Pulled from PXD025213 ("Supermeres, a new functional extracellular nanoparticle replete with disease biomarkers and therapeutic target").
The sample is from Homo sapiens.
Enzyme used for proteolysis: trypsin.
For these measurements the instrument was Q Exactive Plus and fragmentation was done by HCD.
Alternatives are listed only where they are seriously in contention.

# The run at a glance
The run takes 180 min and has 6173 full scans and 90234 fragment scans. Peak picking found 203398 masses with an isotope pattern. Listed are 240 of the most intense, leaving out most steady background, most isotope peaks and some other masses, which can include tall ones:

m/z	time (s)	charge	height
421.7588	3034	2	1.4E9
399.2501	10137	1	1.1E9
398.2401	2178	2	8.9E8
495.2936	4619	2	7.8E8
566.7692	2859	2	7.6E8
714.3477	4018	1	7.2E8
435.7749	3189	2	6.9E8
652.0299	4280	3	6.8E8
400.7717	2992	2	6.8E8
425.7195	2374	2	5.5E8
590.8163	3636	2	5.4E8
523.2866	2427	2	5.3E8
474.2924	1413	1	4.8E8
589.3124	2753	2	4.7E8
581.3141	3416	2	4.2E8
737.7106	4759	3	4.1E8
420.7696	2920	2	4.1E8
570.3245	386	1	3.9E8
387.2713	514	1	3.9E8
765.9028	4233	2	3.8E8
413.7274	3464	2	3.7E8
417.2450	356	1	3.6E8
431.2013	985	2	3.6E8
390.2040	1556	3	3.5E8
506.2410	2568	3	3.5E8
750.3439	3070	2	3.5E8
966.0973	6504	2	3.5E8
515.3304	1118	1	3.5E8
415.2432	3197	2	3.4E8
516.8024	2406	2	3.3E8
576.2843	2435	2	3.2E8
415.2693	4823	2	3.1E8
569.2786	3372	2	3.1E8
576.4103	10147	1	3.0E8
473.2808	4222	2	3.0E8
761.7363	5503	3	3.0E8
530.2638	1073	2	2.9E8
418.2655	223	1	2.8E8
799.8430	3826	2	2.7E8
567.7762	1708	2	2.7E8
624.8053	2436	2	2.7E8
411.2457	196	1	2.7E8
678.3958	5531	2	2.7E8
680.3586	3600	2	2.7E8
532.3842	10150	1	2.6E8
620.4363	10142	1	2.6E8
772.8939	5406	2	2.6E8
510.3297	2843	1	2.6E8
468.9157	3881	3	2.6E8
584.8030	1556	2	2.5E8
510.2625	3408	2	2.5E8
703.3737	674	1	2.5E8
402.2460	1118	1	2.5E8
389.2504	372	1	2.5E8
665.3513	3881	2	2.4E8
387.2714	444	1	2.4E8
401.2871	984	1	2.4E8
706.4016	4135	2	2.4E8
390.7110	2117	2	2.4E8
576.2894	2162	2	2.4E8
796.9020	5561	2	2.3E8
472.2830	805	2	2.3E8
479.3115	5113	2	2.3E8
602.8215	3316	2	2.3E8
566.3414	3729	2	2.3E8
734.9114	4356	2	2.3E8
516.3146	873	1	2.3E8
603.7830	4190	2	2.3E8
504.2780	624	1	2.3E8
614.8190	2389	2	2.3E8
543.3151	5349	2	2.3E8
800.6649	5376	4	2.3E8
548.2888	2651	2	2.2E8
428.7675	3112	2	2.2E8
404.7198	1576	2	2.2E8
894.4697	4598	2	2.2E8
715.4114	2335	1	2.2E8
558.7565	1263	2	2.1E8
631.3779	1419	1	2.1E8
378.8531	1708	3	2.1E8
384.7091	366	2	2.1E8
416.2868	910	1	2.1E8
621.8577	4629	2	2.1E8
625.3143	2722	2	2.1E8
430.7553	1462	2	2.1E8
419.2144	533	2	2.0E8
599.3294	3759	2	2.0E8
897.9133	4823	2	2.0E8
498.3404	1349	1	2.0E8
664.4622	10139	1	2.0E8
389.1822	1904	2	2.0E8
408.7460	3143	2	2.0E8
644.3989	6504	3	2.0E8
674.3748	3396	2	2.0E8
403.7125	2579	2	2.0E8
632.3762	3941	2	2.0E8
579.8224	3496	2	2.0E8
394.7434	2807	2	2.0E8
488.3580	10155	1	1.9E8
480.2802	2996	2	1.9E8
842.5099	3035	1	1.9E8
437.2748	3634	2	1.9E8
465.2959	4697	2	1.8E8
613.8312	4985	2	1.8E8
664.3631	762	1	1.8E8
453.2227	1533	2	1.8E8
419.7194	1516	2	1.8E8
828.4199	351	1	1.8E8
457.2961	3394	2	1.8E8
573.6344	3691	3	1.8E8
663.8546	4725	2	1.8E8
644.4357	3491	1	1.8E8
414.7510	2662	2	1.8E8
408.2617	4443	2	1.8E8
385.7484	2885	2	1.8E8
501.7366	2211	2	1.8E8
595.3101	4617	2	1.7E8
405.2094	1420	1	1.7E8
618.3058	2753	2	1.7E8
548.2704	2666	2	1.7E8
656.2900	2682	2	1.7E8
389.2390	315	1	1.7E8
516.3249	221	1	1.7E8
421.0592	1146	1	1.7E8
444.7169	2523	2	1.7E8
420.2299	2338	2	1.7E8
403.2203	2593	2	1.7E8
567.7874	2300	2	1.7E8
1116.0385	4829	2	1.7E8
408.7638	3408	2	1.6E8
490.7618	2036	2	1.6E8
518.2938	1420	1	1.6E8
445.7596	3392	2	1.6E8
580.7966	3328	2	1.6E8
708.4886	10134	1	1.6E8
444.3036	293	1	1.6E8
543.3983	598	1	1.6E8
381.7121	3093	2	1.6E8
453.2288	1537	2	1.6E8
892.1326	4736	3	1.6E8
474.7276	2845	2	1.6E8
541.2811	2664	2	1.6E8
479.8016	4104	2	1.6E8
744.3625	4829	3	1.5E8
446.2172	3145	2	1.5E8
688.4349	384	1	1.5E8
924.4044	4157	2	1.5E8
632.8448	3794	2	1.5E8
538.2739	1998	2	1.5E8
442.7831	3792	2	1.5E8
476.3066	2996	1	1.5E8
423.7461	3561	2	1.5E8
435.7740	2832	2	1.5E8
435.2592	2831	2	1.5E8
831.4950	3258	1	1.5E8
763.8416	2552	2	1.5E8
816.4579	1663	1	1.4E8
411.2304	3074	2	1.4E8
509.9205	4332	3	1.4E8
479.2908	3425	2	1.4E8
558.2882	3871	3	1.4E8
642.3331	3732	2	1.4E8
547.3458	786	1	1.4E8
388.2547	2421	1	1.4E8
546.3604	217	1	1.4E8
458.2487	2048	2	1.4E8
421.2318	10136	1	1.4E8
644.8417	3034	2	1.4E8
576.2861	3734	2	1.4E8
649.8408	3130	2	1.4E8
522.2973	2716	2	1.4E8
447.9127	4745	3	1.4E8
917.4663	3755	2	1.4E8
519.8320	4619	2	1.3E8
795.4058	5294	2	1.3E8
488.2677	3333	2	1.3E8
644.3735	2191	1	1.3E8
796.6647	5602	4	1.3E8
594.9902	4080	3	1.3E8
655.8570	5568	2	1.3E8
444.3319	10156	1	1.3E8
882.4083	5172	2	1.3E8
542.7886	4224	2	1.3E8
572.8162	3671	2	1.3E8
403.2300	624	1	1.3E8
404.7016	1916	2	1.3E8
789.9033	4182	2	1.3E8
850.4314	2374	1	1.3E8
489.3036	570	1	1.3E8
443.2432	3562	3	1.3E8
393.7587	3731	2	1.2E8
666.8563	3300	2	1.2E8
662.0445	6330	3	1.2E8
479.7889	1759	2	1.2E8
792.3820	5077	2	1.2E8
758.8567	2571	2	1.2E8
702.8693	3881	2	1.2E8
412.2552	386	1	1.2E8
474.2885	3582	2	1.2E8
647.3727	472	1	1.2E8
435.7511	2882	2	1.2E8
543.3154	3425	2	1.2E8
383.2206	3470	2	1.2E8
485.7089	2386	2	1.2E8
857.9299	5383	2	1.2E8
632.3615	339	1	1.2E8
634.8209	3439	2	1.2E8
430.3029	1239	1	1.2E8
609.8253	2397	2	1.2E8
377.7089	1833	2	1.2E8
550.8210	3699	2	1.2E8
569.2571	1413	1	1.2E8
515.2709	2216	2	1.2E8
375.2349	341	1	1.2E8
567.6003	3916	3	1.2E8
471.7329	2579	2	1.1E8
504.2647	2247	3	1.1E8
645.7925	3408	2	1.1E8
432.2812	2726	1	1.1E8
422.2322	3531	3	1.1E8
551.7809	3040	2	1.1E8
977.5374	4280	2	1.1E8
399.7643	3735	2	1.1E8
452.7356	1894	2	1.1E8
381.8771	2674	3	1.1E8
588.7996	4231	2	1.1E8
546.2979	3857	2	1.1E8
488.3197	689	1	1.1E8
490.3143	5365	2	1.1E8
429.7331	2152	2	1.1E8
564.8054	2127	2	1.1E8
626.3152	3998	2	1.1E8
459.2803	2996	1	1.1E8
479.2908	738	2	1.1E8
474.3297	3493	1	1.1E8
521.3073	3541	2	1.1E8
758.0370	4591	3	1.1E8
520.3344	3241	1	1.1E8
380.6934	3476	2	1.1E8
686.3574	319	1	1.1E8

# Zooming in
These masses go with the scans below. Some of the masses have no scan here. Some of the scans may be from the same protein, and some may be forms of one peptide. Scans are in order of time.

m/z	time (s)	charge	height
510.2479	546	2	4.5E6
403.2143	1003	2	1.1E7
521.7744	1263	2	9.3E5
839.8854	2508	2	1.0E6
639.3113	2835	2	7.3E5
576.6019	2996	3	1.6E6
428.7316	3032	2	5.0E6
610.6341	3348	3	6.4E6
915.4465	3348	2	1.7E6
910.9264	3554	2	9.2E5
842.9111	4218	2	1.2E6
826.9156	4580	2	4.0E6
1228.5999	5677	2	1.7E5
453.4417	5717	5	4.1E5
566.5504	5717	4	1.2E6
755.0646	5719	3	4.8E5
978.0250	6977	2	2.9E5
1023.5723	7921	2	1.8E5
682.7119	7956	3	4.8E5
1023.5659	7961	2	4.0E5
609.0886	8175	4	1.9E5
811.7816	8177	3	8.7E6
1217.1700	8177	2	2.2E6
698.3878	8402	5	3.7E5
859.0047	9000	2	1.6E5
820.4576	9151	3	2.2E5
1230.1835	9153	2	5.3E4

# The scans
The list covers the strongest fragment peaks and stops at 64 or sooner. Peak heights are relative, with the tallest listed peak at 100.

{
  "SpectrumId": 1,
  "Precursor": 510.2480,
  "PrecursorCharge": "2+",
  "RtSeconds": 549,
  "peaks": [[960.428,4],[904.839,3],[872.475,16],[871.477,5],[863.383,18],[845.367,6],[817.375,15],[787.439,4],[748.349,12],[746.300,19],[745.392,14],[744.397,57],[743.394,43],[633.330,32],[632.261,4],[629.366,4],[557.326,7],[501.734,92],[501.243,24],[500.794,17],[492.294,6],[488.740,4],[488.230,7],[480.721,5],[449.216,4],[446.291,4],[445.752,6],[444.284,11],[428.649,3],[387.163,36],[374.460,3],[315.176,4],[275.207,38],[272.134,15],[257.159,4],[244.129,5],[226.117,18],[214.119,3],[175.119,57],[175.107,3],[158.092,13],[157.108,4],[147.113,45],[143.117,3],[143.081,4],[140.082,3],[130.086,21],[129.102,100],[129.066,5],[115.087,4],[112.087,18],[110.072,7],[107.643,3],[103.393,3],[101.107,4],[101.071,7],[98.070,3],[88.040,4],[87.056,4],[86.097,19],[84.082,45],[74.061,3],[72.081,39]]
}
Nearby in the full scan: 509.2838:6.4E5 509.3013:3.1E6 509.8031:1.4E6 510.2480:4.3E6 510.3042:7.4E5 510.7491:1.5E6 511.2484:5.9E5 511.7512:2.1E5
Assignments:
72.081 → Imm-V
74.061 → Imm-T
87.056 → Imm-N
88.040 → Imm-D
112.087 → Imm-R-NH3
157.108 → y1-H2O
158.092 → y1-NH3
175.119 → y1
257.159 → y2-NH3
272.134 → b2
387.163 → b3
501.243 → parent-H2O^2
501.734 → parent-NH3^2
632.261 → b6
633.330 → y6
746.300 → b7
748.349 → y7
817.375 → a8
845.367 → b8
863.383 → y8
Hits:
1) RDDSTGNVR, 99%
Source protein: Meprin A subunit alpha (MEP1A, Q16819)

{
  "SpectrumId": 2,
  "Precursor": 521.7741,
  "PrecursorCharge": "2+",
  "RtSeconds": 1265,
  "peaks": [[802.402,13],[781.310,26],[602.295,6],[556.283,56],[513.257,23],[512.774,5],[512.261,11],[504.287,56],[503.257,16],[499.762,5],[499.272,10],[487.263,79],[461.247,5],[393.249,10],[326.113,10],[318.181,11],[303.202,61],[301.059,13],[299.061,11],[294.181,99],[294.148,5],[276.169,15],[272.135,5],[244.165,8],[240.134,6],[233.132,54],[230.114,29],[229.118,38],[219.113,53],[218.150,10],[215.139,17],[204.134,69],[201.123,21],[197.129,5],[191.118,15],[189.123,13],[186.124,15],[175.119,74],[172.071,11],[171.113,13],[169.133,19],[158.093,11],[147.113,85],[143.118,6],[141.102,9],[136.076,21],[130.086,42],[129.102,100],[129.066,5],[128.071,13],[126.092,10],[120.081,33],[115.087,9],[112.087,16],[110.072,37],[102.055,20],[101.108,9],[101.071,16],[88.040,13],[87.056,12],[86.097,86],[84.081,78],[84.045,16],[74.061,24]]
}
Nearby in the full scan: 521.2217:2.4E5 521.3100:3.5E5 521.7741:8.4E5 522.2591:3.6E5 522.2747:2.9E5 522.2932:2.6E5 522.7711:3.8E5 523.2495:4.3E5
Assignments:
74.061 → Imm-T
86.097 → Imm-L/I
87.056 → a1
88.040 → Imm-D
112.087 → Imm-R-NH3
158.093 → y1-NH3
172.071 → b2
175.119 → y1
276.169 → y2
487.263 → y4
512.774 → parent-H2O^2
513.257 → parent-NH3^2
556.283 → b5
602.295 → y5
Hits:
1) NGLRDPNTR, 98%
Source protein: Meprin A subunit alpha (MEP1A, Q16819)

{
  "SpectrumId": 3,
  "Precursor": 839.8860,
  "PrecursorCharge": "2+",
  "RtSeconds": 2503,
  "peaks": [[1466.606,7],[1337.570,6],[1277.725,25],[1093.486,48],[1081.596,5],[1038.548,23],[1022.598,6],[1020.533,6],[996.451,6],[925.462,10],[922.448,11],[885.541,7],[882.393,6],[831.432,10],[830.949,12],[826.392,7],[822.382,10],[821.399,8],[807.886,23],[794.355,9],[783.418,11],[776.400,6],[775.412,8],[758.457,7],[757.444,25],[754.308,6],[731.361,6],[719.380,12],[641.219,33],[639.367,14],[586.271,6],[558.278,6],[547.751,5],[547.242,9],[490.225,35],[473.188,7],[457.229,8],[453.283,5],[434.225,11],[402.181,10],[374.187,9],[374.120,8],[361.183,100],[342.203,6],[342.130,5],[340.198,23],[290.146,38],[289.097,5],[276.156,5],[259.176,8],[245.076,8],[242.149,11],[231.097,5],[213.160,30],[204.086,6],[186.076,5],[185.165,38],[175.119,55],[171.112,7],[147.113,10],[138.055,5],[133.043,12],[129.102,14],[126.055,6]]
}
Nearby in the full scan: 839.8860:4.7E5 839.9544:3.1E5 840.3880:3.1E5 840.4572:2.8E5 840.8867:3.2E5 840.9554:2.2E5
Assignments:
175.119 → y1
185.165 → a2
213.160 → b2
245.076 → internal ED
290.146 → y2
340.198 → internal PNK
342.130 → internal DEP
342.203 → b3
361.183 → y3
374.120 → internal EDE
453.283 → internal PNKI
457.229 → b4
473.188 → internal VEDE
490.225 → y4
558.278 → a5
586.271 → b5
641.219 → y5
754.308 → y6
882.393 → y7
925.462 → b8
1020.533 → b9-H2O
1038.548 → b9
1093.486 → y9
1337.570 → y11
1466.606 → y12
Hits:
1) IVEDEPNKIC[Trioxidation]EADR, 90%
Source protein: Exportin-2 (CSE1L, P55060)

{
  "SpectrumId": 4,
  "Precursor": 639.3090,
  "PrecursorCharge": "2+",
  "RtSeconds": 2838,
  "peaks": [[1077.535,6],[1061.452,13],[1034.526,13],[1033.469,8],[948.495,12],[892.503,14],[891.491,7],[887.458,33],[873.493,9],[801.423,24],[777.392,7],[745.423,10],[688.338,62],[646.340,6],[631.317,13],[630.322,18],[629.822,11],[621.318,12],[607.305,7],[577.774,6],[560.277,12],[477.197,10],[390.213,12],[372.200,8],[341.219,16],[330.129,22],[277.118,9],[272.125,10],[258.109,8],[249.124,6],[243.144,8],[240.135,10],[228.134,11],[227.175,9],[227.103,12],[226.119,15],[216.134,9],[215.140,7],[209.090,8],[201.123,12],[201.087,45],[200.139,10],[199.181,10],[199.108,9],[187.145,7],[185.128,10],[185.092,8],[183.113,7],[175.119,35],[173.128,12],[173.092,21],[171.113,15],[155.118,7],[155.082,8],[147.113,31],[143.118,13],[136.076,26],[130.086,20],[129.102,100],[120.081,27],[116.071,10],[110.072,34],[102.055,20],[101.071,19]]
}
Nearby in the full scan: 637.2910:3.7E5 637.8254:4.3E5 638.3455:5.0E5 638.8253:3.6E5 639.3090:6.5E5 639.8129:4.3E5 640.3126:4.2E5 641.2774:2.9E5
Assignments:
101.071 → Imm-Q
102.055 → Imm-E
120.081 → Imm-F
173.092 → a2
175.119 → y1
201.087 → b2
258.109 → internal AGE
330.129 → b3
477.197 → b4
560.277 → y5
631.317 → y6
688.338 → y7
801.423 → y8
948.495 → y9
1077.535 → y10
Hits:
1) AEEFIGAGEQAR, 99%
Source protein: Chondroitin sulfate glucuronyltransferase (CHPF2, Q9P2E5)

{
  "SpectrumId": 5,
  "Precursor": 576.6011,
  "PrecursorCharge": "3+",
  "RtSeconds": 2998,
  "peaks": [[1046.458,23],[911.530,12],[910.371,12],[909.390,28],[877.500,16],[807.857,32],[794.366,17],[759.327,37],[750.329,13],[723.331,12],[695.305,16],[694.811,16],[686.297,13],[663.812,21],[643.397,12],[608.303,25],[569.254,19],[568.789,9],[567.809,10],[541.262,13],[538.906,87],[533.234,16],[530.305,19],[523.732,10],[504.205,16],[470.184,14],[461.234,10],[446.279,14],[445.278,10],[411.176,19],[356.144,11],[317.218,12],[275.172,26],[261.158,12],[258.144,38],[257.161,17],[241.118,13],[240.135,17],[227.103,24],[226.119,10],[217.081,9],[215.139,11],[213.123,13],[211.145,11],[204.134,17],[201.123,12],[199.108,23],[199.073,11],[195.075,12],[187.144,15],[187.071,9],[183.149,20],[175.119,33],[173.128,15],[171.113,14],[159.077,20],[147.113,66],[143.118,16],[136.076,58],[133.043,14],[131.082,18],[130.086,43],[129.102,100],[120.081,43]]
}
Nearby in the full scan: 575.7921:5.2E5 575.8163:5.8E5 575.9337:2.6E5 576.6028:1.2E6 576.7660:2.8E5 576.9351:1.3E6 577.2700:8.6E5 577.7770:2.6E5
Assignments:
120.081 → Imm-F
129.102 → y1-H2O
130.086 → y1-NH3
147.113 → y1
183.149 → a2
211.145 → b2
257.161 → y2-H2O
258.144 → y2-NH3
275.172 → y2
356.144 → internal PEE
461.234 → y4
523.732 → y9^2
538.906 → y14^3
569.254 → internal PEENV
608.303 → y5
686.297 → y12-NH3^2
694.811 → y12^2
723.331 → y6
750.329 → y13-H2O^2
759.327 → y13^2
794.366 → y7
807.857 → y14^2
909.390 → y8
1046.458 → y9
Hits:
1) LPEENVHDADFGEQK, 99%
Source protein: Meprin A subunit alpha (MEP1A, Q16819)

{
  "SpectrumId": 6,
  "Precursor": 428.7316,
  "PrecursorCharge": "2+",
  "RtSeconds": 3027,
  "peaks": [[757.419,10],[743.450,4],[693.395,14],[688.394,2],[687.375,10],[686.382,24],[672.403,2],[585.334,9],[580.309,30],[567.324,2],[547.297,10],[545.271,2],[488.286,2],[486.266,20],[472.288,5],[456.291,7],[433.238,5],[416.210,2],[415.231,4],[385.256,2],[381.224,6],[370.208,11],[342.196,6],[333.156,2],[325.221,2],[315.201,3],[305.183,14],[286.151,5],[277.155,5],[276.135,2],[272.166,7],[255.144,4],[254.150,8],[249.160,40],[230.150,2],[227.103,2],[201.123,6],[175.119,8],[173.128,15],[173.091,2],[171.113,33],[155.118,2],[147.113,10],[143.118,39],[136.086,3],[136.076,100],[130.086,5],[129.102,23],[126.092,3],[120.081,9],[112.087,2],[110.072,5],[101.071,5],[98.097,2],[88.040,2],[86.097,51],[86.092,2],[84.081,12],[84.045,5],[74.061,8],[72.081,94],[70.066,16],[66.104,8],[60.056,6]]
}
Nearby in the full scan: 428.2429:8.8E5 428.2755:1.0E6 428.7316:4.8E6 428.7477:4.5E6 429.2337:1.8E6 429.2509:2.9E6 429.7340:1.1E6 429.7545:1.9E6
Assignments:
74.061 → Imm-T
84.045 → Imm-Q-NH3
84.081 → Imm-K-NH3
86.097 → Imm-L/I
101.071 → Imm-Q
120.081 → Imm-F
129.102 → y1-H2O
130.086 → y1-NH3
136.076 → Imm-Y
147.113 → y1
230.150 → y2-H2O
249.160 → a2
277.155 → b2
305.183 → y3
333.156 → internal FQG
415.231 → y4-H2O
416.210 → y4-NH3
433.238 → y4
580.309 → y5
693.395 → y6
Hits:
1) YLFQGTK, 99%
Source protein: Meprin A subunit alpha (MEP1A, Q16819)

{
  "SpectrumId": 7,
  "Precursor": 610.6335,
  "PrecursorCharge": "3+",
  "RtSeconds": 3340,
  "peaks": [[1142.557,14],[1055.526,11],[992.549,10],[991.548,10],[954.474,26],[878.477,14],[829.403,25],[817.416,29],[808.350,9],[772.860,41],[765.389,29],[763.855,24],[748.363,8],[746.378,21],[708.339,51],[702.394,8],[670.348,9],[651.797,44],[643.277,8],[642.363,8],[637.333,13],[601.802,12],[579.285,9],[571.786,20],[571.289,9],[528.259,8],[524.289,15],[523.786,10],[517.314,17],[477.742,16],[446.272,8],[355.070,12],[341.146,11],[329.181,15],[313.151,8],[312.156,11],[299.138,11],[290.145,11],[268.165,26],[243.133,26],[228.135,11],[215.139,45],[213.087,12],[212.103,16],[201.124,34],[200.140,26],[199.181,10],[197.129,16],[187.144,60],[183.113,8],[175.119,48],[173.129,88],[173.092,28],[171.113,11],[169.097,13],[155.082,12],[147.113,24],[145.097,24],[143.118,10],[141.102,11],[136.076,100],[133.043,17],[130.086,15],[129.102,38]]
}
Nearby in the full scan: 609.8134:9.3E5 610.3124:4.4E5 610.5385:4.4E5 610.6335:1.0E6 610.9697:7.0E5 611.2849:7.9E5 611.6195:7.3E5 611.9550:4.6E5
Assignments:
133.043 → Imm-C(cam)
145.097 → a2
155.082 → b2-H2O
173.092 → b2
175.119 → y1
268.165 → b3-H2O
446.272 → y4
477.742 → y9^2
517.314 → y5
571.786 → y11^2
643.277 → y12-NH3^2
651.797 → y12^2
708.339 → y13^2
746.378 → y7
763.855 → y14-H2O^2
772.860 → y14^2
817.416 → y8
829.403 → y15^2
954.474 → y9
1055.526 → y10
1142.557 → y11
Hits:
1) ATIELC[Carbamidomethyl]STHANDASALR, 99%
Source protein: Exportin-2 (CSE1L, P55060)

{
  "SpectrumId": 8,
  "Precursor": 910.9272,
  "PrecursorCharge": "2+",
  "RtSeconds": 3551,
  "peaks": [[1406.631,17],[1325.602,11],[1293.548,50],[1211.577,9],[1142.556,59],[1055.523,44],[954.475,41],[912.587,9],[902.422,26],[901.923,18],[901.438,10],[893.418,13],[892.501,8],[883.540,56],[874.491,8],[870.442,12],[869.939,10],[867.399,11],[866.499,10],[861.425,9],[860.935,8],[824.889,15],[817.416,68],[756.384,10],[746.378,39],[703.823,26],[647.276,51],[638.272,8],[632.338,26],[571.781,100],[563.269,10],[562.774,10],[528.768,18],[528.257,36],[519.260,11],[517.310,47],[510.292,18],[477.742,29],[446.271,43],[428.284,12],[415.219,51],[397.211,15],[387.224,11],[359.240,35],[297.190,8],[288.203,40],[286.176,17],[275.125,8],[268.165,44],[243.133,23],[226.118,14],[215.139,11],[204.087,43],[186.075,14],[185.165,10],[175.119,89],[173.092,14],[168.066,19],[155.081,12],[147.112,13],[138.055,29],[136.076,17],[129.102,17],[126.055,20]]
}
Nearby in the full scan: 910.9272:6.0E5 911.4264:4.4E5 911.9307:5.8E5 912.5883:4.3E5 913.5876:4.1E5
Against scan 7, the neutral mass is about 9.04 Da lighter. Shared peaks include scan 7's y5, y7, y8, y9, y9^2, y10, y11 and y11^2. Moved by the same mass, divided by the ion's charge: that scan's y12^2 to 647.276, y13^2 to 703.823, y15^2 to 824.889.
Assignments:
155.081 → b2-H2O
173.092 → b2
175.119 → y1
215.139 → internal TI
243.133 → internal IE
268.165 → b3-H2O
286.176 → b3
288.203 → y2
359.240 → y3
387.224 → a4
397.211 → b4-H2O
415.219 → b4
446.271 → y4
477.742 → y9^2
510.292 → b5-H2O
517.310 → y5
519.260 → y10-H2O^2
562.774 → y11-H2O^2
563.269 → y11-NH3^2
571.781 → y11^2
632.338 → y6
638.272 → y12-H2O^2
647.276 → y12^2
703.823 → y13^2
746.378 → y7
817.416 → y8
824.889 → y15^2
901.923 → parent-H2O^2
902.422 → parent-H2O^2+i
954.475 → y9
1055.523 → y10
1142.556 → y11
1293.548 → y12
1406.631 → y13
Hits:
1) ATIELC[Trioxidation]STHANDASALR, 90%
Source protein: Exportin-2 (CSE1L, P55060)

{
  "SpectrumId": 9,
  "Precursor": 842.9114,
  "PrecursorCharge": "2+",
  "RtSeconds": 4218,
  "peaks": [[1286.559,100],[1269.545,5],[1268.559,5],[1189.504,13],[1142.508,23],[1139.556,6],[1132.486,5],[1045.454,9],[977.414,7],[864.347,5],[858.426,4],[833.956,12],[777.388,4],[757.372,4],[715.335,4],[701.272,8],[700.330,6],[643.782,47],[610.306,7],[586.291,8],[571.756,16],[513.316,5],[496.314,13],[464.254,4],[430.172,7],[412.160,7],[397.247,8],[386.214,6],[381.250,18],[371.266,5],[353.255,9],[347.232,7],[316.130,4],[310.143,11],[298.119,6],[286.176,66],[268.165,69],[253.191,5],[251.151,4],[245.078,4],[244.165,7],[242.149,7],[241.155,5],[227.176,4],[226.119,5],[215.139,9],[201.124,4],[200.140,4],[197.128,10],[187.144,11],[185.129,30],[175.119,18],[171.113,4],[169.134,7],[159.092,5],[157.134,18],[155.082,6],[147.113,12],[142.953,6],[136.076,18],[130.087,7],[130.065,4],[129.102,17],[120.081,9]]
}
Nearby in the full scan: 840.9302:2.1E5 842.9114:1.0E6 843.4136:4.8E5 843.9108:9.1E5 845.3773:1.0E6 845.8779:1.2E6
Assignments:
129.102 → y1-H2O
130.087 → y1-NH3
136.076 → Imm-Y
147.113 → y1
155.082 → internal PG
157.134 → a2
185.129 → b2
187.144 → internal LT-CO
197.128 → internal LT-H2O
215.139 → internal LT
268.165 → b3-H2O
286.176 → b3
310.143 → y2
381.250 → b4-H2O
496.314 → b5
586.291 → y4
643.782 → y11^2
700.330 → y12^2
715.335 → y5
1045.454 → y8
1132.486 → y9
1189.504 → y10
1268.559 → y11-H2O
1286.559 → y11
Hits:
1) ALTLPGSSENEYIM[Dioxidation]K, 90%
Source protein: Exportin-2 (CSE1L, P55060)

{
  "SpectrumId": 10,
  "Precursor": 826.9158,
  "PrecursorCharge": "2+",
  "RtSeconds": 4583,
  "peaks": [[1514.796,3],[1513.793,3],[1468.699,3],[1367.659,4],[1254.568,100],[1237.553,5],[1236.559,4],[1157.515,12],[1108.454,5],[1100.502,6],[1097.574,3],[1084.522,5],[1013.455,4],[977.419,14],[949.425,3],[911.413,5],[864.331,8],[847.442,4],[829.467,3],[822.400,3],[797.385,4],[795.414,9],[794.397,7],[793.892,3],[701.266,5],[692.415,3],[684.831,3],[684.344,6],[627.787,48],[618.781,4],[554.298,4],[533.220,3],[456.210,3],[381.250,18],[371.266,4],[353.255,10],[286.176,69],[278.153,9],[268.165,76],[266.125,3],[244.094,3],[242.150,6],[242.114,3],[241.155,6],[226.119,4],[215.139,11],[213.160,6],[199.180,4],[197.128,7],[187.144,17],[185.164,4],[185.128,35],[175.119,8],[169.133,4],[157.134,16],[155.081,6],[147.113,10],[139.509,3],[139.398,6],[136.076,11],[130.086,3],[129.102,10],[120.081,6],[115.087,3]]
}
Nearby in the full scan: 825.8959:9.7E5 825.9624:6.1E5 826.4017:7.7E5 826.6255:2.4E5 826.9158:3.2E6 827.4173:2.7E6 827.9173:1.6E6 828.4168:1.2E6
Against scan 9, the neutral mass is about 31.99 Da lighter. The peaks in common include scan 9's b2, b3 and y1. Shifted by that mass: that scan's y2 to 278.153, y4 to 554.298, y8 to 1013.455, y9 to 1100.502, y10 to 1157.515.
Assignments:
129.102 → y1-H2O
130.086 → y1-NH3
136.076 → Imm-Y
147.113 → y1
155.081 → internal PG
157.134 → a2
185.128 → b2
187.144 → internal LT-CO
197.128 → internal LT-H2O
215.139 → internal LT
242.114 → internal PGS
244.094 → internal EN
268.165 → b3-H2O
278.153 → y2
286.176 → b3
381.250 → b4-H2O
554.298 → y4
618.781 → y11-H2O^2
627.787 → y11^2
797.385 → y6
1013.455 → y8
1100.502 → y9
1157.515 → y10
1236.559 → y11-H2O
1237.553 → y11-H2O+i
1254.568 → y11
1367.659 → y12
1468.699 → y13
Hits:
1) ALTLPGSSENEYIMK, 99%
Source protein: Exportin-2 (CSE1L, P55060)

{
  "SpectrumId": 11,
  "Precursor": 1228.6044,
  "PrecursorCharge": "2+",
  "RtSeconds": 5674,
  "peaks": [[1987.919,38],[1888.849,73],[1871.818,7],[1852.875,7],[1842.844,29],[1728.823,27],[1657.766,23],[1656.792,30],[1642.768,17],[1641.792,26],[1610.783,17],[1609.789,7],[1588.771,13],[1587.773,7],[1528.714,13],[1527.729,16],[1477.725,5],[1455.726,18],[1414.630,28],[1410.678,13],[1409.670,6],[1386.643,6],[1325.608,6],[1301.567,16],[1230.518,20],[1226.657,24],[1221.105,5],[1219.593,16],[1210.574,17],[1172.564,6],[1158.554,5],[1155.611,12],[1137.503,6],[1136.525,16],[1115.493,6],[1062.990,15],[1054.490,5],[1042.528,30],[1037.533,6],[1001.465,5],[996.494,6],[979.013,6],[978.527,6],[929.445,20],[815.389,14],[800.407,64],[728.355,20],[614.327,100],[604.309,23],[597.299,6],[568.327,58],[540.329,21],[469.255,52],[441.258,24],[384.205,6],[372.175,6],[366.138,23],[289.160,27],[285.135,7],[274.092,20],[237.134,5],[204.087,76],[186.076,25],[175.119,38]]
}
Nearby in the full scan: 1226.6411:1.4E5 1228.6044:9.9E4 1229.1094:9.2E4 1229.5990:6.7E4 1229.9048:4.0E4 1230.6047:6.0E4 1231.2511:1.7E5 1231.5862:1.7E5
Assignments:
175.119 → y1
237.134 → internal HV
285.135 → internal FH
289.160 → y2
384.205 → internal FHV
441.258 → a4
469.255 → b4
540.329 → a5
568.327 → b5
597.299 → y5-NH3
614.327 → y5
728.355 → b6
800.407 → y6
815.389 → b7
929.445 → y7
1001.465 → b9
1042.528 → y8
1054.490 → y18-NH3^2
1062.990 → y18^2
1115.493 → b10
1136.525 → y19^2
1155.611 → y9
1219.593 → parent-H2O^2
1226.657 → y10
1230.518 → b11
1301.567 → b12
1386.643 → a13
1414.630 → b13
1455.726 → y12
1527.729 → b14
1641.792 → y14
1656.792 → b15
1728.823 → y15
1842.844 → b16
1871.818 → y16-NH3
1888.849 → y16
1987.919 → y17
Hits:
1) LAFHVC[Carbamidomethyl]SGENDAILEWPVENR, 90%
Source protein: Meprin A subunit alpha (MEP1A, Q16819)

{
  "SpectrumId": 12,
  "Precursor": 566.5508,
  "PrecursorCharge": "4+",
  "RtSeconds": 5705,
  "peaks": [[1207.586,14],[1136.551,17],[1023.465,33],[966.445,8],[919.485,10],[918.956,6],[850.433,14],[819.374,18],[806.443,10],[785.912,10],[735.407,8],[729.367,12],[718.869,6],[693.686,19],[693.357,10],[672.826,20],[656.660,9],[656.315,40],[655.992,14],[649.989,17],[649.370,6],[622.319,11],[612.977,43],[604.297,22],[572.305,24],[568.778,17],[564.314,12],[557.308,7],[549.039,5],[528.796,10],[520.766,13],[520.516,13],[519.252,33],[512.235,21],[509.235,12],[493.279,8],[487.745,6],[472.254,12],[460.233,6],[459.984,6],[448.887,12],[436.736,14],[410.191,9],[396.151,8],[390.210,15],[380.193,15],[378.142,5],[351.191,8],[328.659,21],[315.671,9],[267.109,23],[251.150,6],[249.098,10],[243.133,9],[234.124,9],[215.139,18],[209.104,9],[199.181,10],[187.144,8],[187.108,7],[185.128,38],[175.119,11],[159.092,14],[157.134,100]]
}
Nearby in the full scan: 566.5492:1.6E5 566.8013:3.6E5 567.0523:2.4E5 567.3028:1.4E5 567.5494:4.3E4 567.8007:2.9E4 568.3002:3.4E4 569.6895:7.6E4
Assignments:
157.134 → a2
175.119 → y1
185.128 → b2
209.104 → internal HA
215.139 → internal IE-CO
243.133 → internal IE
249.098 → internal EH-H2O
251.150 → internal LH
267.109 → internal EH
328.659 → y5^2
378.142 → internal EHE-H2O
380.193 → internal IEH
390.210 → y3
396.151 → internal EHE
410.191 → y6^2
448.887 → y11^3
493.279 → internal IIEH
509.235 → internal IEHE
512.235 → y8^2
519.252 → y4
520.516 → y17^4
520.766 → y17^4+i
528.796 → b9^2
564.314 → b5
568.778 → y9^2
604.297 → y10^2
612.977 → y15^3
649.370 → b12^2
655.992 → y16^3
656.315 → y5
672.826 → y11^2
693.357 → b6
693.686 → y17^3
729.367 → y12^2
785.912 → y13^2
806.443 → b7
819.374 → y6
850.433 → y14^2
918.956 → y15^2
966.445 → y7
1023.465 → y8
1136.551 → y9
1207.586 → y10
Hits:
1) AIIEHEILHALGFYHEQSR, 99%
Source protein: Meprin A subunit alpha (MEP1A, Q16819)

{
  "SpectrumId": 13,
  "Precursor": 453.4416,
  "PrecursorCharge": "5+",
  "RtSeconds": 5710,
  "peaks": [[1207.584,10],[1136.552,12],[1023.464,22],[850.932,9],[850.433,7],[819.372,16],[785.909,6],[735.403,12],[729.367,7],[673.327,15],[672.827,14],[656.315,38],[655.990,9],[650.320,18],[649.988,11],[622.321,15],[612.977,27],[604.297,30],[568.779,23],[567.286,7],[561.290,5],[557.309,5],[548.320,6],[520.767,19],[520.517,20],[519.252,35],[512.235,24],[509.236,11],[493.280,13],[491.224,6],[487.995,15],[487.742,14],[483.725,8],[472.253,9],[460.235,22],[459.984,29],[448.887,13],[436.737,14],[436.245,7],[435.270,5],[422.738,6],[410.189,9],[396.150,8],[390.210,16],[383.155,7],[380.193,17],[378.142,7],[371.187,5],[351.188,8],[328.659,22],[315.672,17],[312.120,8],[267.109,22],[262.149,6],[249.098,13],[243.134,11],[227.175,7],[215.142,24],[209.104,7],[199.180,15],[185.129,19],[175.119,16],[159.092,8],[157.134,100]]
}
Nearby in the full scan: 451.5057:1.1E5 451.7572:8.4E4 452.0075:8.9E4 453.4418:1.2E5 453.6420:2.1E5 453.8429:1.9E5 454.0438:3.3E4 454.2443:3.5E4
Same neutral mass as scan 12, at another charge and at about the same time. The peaks in common include scan 12's y10^2, y11^2, y11^3, y12^2, y13^2, y14^2, y15^3 and y16^3.
Assignments:
157.134 → a2
175.119 → y1
185.129 → b2
199.180 → internal II-CO
209.104 → internal HA
227.175 → internal II
243.134 → internal IE
249.098 → internal EH-H2O
262.149 → y2
267.109 → internal EH
328.659 → y5^2
378.142 → internal EHE-H2O
380.193 → internal IEH
390.210 → y3
396.150 → internal EHE
410.189 → y6^2
435.270 → internal ILHA
448.887 → y11^3
483.725 → y7^2
493.280 → internal IIEH
509.236 → internal IEHE
512.235 → y8^2
519.252 → y4
567.286 → y14^3
568.779 → y9^2
604.297 → y10^2
612.977 → y15^3
655.990 → y16^3
656.315 → y5
672.827 → y11^2
673.327 → y11^2+i
729.367 → y12^2
785.909 → y13^2
819.372 → y6
850.433 → y14^2
850.932 → y14^2+i
1023.464 → y8
1136.552 → y9
1207.584 → y10
Hits:
1) AIIEHEILHALGFYHEQSR, 99%
Source protein: Meprin A subunit alpha (MEP1A, Q16819)

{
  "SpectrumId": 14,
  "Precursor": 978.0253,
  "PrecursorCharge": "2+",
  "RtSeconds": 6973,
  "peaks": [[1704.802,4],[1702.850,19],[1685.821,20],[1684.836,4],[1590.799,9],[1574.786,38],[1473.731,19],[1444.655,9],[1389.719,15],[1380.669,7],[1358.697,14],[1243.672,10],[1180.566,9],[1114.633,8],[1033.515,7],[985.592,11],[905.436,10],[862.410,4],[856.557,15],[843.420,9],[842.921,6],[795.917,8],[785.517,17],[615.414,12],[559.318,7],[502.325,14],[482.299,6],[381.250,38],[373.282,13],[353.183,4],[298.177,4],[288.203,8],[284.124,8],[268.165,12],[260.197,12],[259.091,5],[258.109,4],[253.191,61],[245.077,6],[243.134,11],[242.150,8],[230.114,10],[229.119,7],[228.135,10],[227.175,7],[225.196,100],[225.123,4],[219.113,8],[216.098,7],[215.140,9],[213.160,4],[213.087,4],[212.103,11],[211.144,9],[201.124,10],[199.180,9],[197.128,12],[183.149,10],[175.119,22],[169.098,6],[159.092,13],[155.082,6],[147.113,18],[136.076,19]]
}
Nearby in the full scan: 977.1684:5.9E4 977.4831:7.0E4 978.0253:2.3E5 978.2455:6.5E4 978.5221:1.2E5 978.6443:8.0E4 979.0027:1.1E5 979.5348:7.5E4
Assignments:
147.113 → y1
199.180 → internal LL-CO
212.103 → internal QT-H2O
215.140 → internal LE-CO
225.123 → internal LE-H2O
225.196 → a2
227.175 → internal LL
230.114 → internal QT
242.150 → internal LQ
243.134 → internal LE
245.077 → internal DE
253.191 → b2
258.109 → internal EAG
259.091 → internal EE
260.197 → y2
373.282 → y3
381.250 → b3
482.299 → b4
502.325 → y4
615.414 → y5
785.517 → y7
842.921 → y15-H2O^2
843.420 → y15-NH3^2
856.557 → y8
985.592 → y9
1114.633 → y10
1243.672 → y11
1358.697 → y12
1473.731 → y13
1574.786 → y14
1684.836 → y15-H2O
1685.821 → y15-NH3
1702.850 → y15
Hits:
1) [Delta:H(2)C(2)]-LLQTDDEEEAGLLELLK, 80%
2) other, 20%
Source protein: Exportin-2 (CSE1L, P55060), if the peptide is right

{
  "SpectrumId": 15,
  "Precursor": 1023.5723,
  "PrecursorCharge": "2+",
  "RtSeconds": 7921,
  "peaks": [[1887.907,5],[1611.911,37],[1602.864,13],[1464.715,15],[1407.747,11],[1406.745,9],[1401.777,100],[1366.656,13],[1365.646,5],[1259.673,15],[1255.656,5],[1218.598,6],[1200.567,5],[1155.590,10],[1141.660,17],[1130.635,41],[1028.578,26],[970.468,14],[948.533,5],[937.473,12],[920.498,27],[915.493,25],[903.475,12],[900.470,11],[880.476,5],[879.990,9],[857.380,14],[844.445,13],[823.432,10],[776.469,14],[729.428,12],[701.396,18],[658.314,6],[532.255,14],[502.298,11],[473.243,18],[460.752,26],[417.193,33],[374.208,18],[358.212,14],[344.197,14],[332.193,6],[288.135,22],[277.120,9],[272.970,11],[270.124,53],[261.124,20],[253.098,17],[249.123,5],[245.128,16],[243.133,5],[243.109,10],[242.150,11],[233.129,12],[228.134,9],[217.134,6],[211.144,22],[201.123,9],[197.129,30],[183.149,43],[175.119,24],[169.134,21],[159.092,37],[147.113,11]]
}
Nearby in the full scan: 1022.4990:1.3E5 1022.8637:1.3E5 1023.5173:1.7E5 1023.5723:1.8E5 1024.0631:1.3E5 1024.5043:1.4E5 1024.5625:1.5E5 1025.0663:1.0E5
Assignments:
147.113 → y1
159.092 → Imm-W
183.149 → internal PI-CO
201.123 → y2-NH3
211.144 → internal PI
217.134 → internal FP-CO
228.134 → internal NL
233.129 → internal PY-CO
245.128 → internal FP
249.123 → internal TF
261.124 → internal PY
270.124 → b2-H2O
288.135 → b2
332.193 → y3
358.212 → internal FPI
374.208 → internal IPY
417.193 → b3-H2O
502.298 → y5
532.255 → b4
701.396 → y13^2
729.428 → y7
844.445 → y8
879.990 → y16^2
915.493 → y9
1028.578 → y10
1141.660 → y11
1401.777 → y13
1611.911 → y15
Hits:
1) WTFPIPYILADNLGLNAK, 90%
Source protein: Meprin A subunit alpha (MEP1A, Q16819)

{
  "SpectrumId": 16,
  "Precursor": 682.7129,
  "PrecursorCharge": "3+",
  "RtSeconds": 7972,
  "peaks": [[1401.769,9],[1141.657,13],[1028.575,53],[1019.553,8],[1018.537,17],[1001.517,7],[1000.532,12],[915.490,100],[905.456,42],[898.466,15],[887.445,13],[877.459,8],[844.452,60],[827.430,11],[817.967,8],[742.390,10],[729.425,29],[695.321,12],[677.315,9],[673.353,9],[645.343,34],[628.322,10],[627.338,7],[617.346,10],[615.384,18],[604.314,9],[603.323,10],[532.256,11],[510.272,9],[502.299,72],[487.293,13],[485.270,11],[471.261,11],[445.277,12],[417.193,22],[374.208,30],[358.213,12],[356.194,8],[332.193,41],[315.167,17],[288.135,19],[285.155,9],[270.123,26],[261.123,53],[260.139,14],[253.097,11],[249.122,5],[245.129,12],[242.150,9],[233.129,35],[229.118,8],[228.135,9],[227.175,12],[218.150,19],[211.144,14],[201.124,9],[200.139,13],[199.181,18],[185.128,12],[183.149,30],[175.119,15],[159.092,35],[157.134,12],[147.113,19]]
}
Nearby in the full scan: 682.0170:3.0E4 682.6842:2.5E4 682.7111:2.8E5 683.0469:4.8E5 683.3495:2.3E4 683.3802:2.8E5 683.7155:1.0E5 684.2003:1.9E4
Same neutral mass as scan 15, in a different charge state. The peaks in common include scan 15's y3, y5, y7, y8, y9, y10, y11 and y13.
Assignments:
147.113 → y1
157.134 → internal LA-CO
159.092 → Imm-W
183.149 → internal PI-CO
185.128 → internal LA
199.181 → internal IL-CO
200.139 → y2-H2O
201.124 → y2-NH3
211.144 → internal PI
218.150 → y2
227.175 → internal IL
228.135 → internal NL
233.129 → internal PY-CO
245.129 → internal FP
249.122 → internal TF
260.139 → a2
261.123 → internal PY
270.123 → b2-H2O
285.155 → internal NLG
288.135 → b2
315.167 → y3-NH3
332.193 → y3
356.194 → internal GLNA
358.213 → internal FPI
374.208 → internal IPY
417.193 → b3-H2O
445.277 → y4
471.261 → internal PIPY
485.270 → y5-NH3
487.293 → internal IPYI
502.299 → y5
532.256 → b4
615.384 → y6
617.346 → a5
645.343 → b5
673.353 → internal PYILAD
729.425 → y7
742.390 → b6
827.430 → y8-NH3
844.452 → y8
877.459 → a7
887.445 → b7-H2O
898.466 → y9-NH3
905.456 → b7
915.490 → y9
1000.532 → b8-H2O
1018.537 → b8
1028.575 → y10
1141.657 → y11
1401.769 → y13
Hits:
1) WTFPIPYILADNLGLNAK, 99%
Source protein: Meprin A subunit alpha (MEP1A, Q16819)

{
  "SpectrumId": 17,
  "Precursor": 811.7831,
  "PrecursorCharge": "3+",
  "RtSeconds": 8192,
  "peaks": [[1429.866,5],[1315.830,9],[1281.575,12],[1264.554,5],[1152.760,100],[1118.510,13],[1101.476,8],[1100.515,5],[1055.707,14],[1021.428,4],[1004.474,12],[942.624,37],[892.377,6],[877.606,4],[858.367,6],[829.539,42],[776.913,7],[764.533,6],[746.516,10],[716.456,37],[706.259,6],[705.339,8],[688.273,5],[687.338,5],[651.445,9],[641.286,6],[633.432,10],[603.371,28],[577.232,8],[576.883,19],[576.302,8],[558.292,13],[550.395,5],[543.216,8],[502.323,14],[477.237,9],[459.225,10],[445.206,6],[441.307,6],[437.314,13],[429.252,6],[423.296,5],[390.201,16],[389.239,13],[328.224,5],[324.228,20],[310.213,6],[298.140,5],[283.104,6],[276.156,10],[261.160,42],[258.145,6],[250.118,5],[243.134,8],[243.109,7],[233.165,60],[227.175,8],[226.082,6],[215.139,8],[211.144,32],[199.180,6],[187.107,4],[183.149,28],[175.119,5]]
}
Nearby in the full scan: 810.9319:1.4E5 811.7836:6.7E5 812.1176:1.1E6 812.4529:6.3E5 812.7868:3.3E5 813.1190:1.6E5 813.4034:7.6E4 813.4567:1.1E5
Assignments:
183.149 → internal PL-CO
187.107 → internal SV
199.180 → internal LL-CO
211.144 → internal PL
215.139 → internal LT
227.175 → internal LL
233.165 → a2
243.109 → internal NQ
243.134 → internal LE
258.145 → y2-H2O
261.160 → b2
276.156 → y2
310.213 → internal LLT-H2O
324.228 → internal PLL
328.224 → internal LLT
389.239 → y3
390.201 → b3
437.314 → internal PLLL
441.307 → internal LLLT
459.225 → b4-H2O
477.237 → b4
502.323 → y4
550.395 → internal PLLLL
558.292 → b5-H2O
576.302 → b5
576.883 → y10^2
603.371 → y5
651.445 → internal PLLLLT
687.338 → b6-H2O
705.339 → b6
716.456 → y6
829.539 → y7
942.624 → y8
1004.474 → b9
1055.707 → y9
1101.476 → b10-NH3
1118.510 → b10
1152.760 → y10
1264.554 → b11-NH3
1281.575 → b11
1315.830 → y11
1429.866 → y12
Hits:
1) FLESVEGNQNYPLLLLTLLEK, 99%
Source protein: Exportin-2 (CSE1L, P55060)

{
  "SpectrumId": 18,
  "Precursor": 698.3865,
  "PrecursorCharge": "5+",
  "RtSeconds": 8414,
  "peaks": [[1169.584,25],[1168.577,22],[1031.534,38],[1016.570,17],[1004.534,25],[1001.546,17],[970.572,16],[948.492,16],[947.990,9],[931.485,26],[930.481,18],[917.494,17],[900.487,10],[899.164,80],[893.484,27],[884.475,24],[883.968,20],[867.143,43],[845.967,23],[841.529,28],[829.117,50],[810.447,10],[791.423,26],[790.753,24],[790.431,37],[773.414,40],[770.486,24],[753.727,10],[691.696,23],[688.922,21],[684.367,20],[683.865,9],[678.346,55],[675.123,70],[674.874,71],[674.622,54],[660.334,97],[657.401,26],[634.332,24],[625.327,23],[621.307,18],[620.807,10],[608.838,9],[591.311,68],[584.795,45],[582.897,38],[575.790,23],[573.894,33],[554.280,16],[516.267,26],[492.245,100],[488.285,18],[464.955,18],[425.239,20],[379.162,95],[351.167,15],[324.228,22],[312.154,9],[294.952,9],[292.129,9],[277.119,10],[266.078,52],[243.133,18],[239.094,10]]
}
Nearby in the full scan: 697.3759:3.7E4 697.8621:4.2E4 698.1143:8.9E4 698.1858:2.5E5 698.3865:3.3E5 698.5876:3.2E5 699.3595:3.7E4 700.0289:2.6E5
Assignments:
488.285 → y4
516.267 → y9^2
575.790 → y10-H2O^2
584.795 → y10^2
625.327 → y11-H2O^2
634.332 → y11^2
683.865 → y12^2
867.143 → y23^3
883.968 → y16^2
884.475 → y16^2+i
930.481 → y8
947.990 → y17^2
948.492 → y17^2+i
1004.534 → y18^2
1031.534 → y9
1168.577 → y10
1169.584 → y10+i
Hits:
1) EHLLVSIPLLIN[Deamidated]HLQAESIVVHTYAAHALER, 50%
2) EHLLVSIPLLINHLQAESIVVHTYAAHALER at M+1, 25%
3) other, 25%
Source protein: Exportin-2 (CSE1L, P55060), if the peptide is right

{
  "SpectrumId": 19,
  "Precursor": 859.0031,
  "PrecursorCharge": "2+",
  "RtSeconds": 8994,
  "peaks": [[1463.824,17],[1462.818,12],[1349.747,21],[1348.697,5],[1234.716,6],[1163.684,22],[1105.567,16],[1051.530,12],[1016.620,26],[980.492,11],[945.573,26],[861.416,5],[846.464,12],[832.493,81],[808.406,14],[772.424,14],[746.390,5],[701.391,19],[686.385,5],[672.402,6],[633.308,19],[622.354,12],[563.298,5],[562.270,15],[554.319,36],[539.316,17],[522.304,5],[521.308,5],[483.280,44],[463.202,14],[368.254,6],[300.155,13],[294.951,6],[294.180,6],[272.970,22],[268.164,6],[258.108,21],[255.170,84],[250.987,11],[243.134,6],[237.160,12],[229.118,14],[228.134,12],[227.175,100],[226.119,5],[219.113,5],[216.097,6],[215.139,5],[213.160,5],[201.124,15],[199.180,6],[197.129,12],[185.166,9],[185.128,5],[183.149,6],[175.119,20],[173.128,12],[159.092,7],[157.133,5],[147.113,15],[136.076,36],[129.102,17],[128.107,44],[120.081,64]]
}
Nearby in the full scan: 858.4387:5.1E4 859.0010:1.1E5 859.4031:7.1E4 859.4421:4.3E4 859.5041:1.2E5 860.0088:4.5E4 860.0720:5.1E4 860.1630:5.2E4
Assignments:
120.081 → Imm-F
128.107 → a1
129.102 → y1-H2O
147.113 → y1
157.133 → internal AL-CO
185.128 → internal AL
185.166 → internal VL-CO
197.129 → internal LT-H2O
201.124 → internal LD-CO
213.160 → internal VL
215.139 → internal LT
216.097 → internal TN
219.113 → internal AF
227.175 → a2
228.134 → internal NL
229.118 → internal LD
237.160 → b2-H2O
255.170 → b2
294.180 → y2
300.155 → internal LDA
368.254 → b3
483.280 → b4
521.308 → y4
539.316 → internal PLTNL
554.319 → b5
622.354 → y5
686.385 → internal PLTNLF
701.391 → b6
772.424 → b7
832.493 → y7
945.573 → y8
1016.620 → y9
1163.684 → y10
1234.716 → y11
1349.747 → y12
1462.818 → y13
1463.824 → y13+i
Hits:
1) [Acetyl]-LVLDAFALPLTNLFK, 90%
Source protein: Exportin-2 (CSE1L, P55060)

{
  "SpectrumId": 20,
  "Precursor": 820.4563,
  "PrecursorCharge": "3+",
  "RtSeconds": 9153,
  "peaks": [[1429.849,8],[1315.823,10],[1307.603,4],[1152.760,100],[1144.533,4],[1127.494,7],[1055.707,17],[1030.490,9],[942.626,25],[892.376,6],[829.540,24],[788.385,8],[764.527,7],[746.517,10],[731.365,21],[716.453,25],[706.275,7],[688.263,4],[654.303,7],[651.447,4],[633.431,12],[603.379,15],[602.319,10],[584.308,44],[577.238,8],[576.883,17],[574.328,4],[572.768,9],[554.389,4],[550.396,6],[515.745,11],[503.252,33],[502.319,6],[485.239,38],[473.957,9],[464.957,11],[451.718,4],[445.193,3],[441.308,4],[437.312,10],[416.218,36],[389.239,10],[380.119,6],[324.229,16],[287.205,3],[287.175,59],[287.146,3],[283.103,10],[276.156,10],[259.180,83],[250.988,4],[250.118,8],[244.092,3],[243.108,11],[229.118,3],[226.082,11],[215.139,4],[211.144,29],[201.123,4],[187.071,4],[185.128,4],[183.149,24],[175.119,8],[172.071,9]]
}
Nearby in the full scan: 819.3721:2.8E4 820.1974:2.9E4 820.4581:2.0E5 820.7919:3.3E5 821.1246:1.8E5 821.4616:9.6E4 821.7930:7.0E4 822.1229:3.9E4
Relative to scan 17, the neutral mass is about 26.02 Da heavier. The peaks in common include that scan's y6, y7, y8, y9, y10, y10^2, y11 and y12. Moved by the same mass: scan 17's b2 to 287.175, b3 to 416.218, b4 to 503.252, b5 to 602.319, b6 to 731.365.
Assignments:
172.071 → internal GN
183.149 → internal PL-CO
187.071 → internal EG
201.123 → internal VE-CO
211.144 → internal PL
215.139 → internal LT
229.118 → internal VE
243.108 → internal NQ
259.180 → a2
276.156 → y2
287.175 → b2
324.229 → internal PLL
389.239 → y3
416.218 → b3
437.312 → internal PLLL
441.308 → internal LLLT
445.193 → internal ESVE
485.239 → b4-H2O
502.319 → y4
503.252 → b4
550.396 → internal PLLLL
574.328 → a5
576.883 → y10^2
584.308 → b5-H2O
602.319 → b5
603.379 → y5
651.447 → internal PLLLLT
716.453 → y6
731.365 → b6
788.385 → b7
829.540 → y7
942.626 → y8
1030.490 → b9
1055.707 → y9
1127.494 → b10-NH3
1144.533 → b10
1152.760 → y10
1307.603 → b11
1315.823 → y11
1429.849 → y12
Hits:
1) [Delta:H(2)C(2)]-FLESVEGNQNYPLLLLTLLEK, 90%
Source protein: Exportin-2 (CSE1L, P55060)

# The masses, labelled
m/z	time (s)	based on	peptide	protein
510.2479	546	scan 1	RDDSTGNVR	MEP1A
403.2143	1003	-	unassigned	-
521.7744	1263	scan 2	NGLRDPNTR	MEP1A
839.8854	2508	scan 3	IVEDEPNKIC[Trioxidation]EADR	CSE1L
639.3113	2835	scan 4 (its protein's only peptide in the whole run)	AEEFIGAGEQAR	CHPF2 (rests on one peptide)
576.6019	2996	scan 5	LPEENVHDADFGEQK	MEP1A
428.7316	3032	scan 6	YLFQGTK	MEP1A
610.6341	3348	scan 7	ATIELC[Carbamidomethyl]STHANDASALR	CSE1L
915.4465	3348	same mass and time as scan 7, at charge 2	ATIELC[Carbamidomethyl]STHANDASALR	CSE1L
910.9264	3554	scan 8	ATIELC[Trioxidation]STHANDASALR	CSE1L
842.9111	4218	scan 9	ALTLPGSSENEYIM[Dioxidation]K	CSE1L
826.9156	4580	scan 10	ALTLPGSSENEYIMK	CSE1L
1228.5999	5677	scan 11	LAFHVC[Carbamidomethyl]SGENDAILEWPVENR	MEP1A
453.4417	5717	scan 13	AIIEHEILHALGFYHEQSR	MEP1A
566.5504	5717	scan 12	AIIEHEILHALGFYHEQSR	MEP1A
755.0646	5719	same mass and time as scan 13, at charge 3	AIIEHEILHALGFYHEQSR	MEP1A
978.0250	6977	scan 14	[Delta:H(2)C(2)]-LLQTDDEEEAGLLELLK (uncertain)	CSE1L, if the peptide is right
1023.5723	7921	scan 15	WTFPIPYILADNLGLNAK	MEP1A
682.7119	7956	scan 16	WTFPIPYILADNLGLNAK	MEP1A
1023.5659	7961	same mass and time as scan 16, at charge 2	WTFPIPYILADNLGLNAK	MEP1A
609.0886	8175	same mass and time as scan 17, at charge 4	FLESVEGNQNYPLLLLTLLEK	CSE1L
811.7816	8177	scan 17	FLESVEGNQNYPLLLLTLLEK	CSE1L
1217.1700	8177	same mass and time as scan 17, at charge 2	FLESVEGNQNYPLLLLTLLEK	CSE1L
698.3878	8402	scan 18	EHLLVSIPLLIN[Deamidated]HLQAESIVVHTYAAHALER (uncertain)	CSE1L, if the peptide is right
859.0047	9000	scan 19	[Acetyl]-LVLDAFALPLTNLFK	CSE1L
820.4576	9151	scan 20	[Delta:H(2)C(2)]-FLESVEGNQNYPLLLLTLLEK	CSE1L
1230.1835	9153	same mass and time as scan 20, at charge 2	[Delta:H(2)C(2)]-FLESVEGNQNYPLLLLTLLEK	CSE1L

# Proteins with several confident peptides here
- Scans 1, 2, 5, 6, 11, 12, 13, 15 and 16: 7 peptides of Meprin A subunit alpha (MEP1A, Q16819). These scans cover residues 27-41, 66-92, 151-169, 364-372, 403-409 and 484-504 of its 746 residues.
- Scans 3, 7, 8, 9, 10, 17, 19 and 20: 5 peptides of Exportin-2 (CSE1L, P55060). These scans cover residues 32-52, 76-89, 175-206 and 560-574 of its 971 residues. Scans 14 and 18 may belong here too.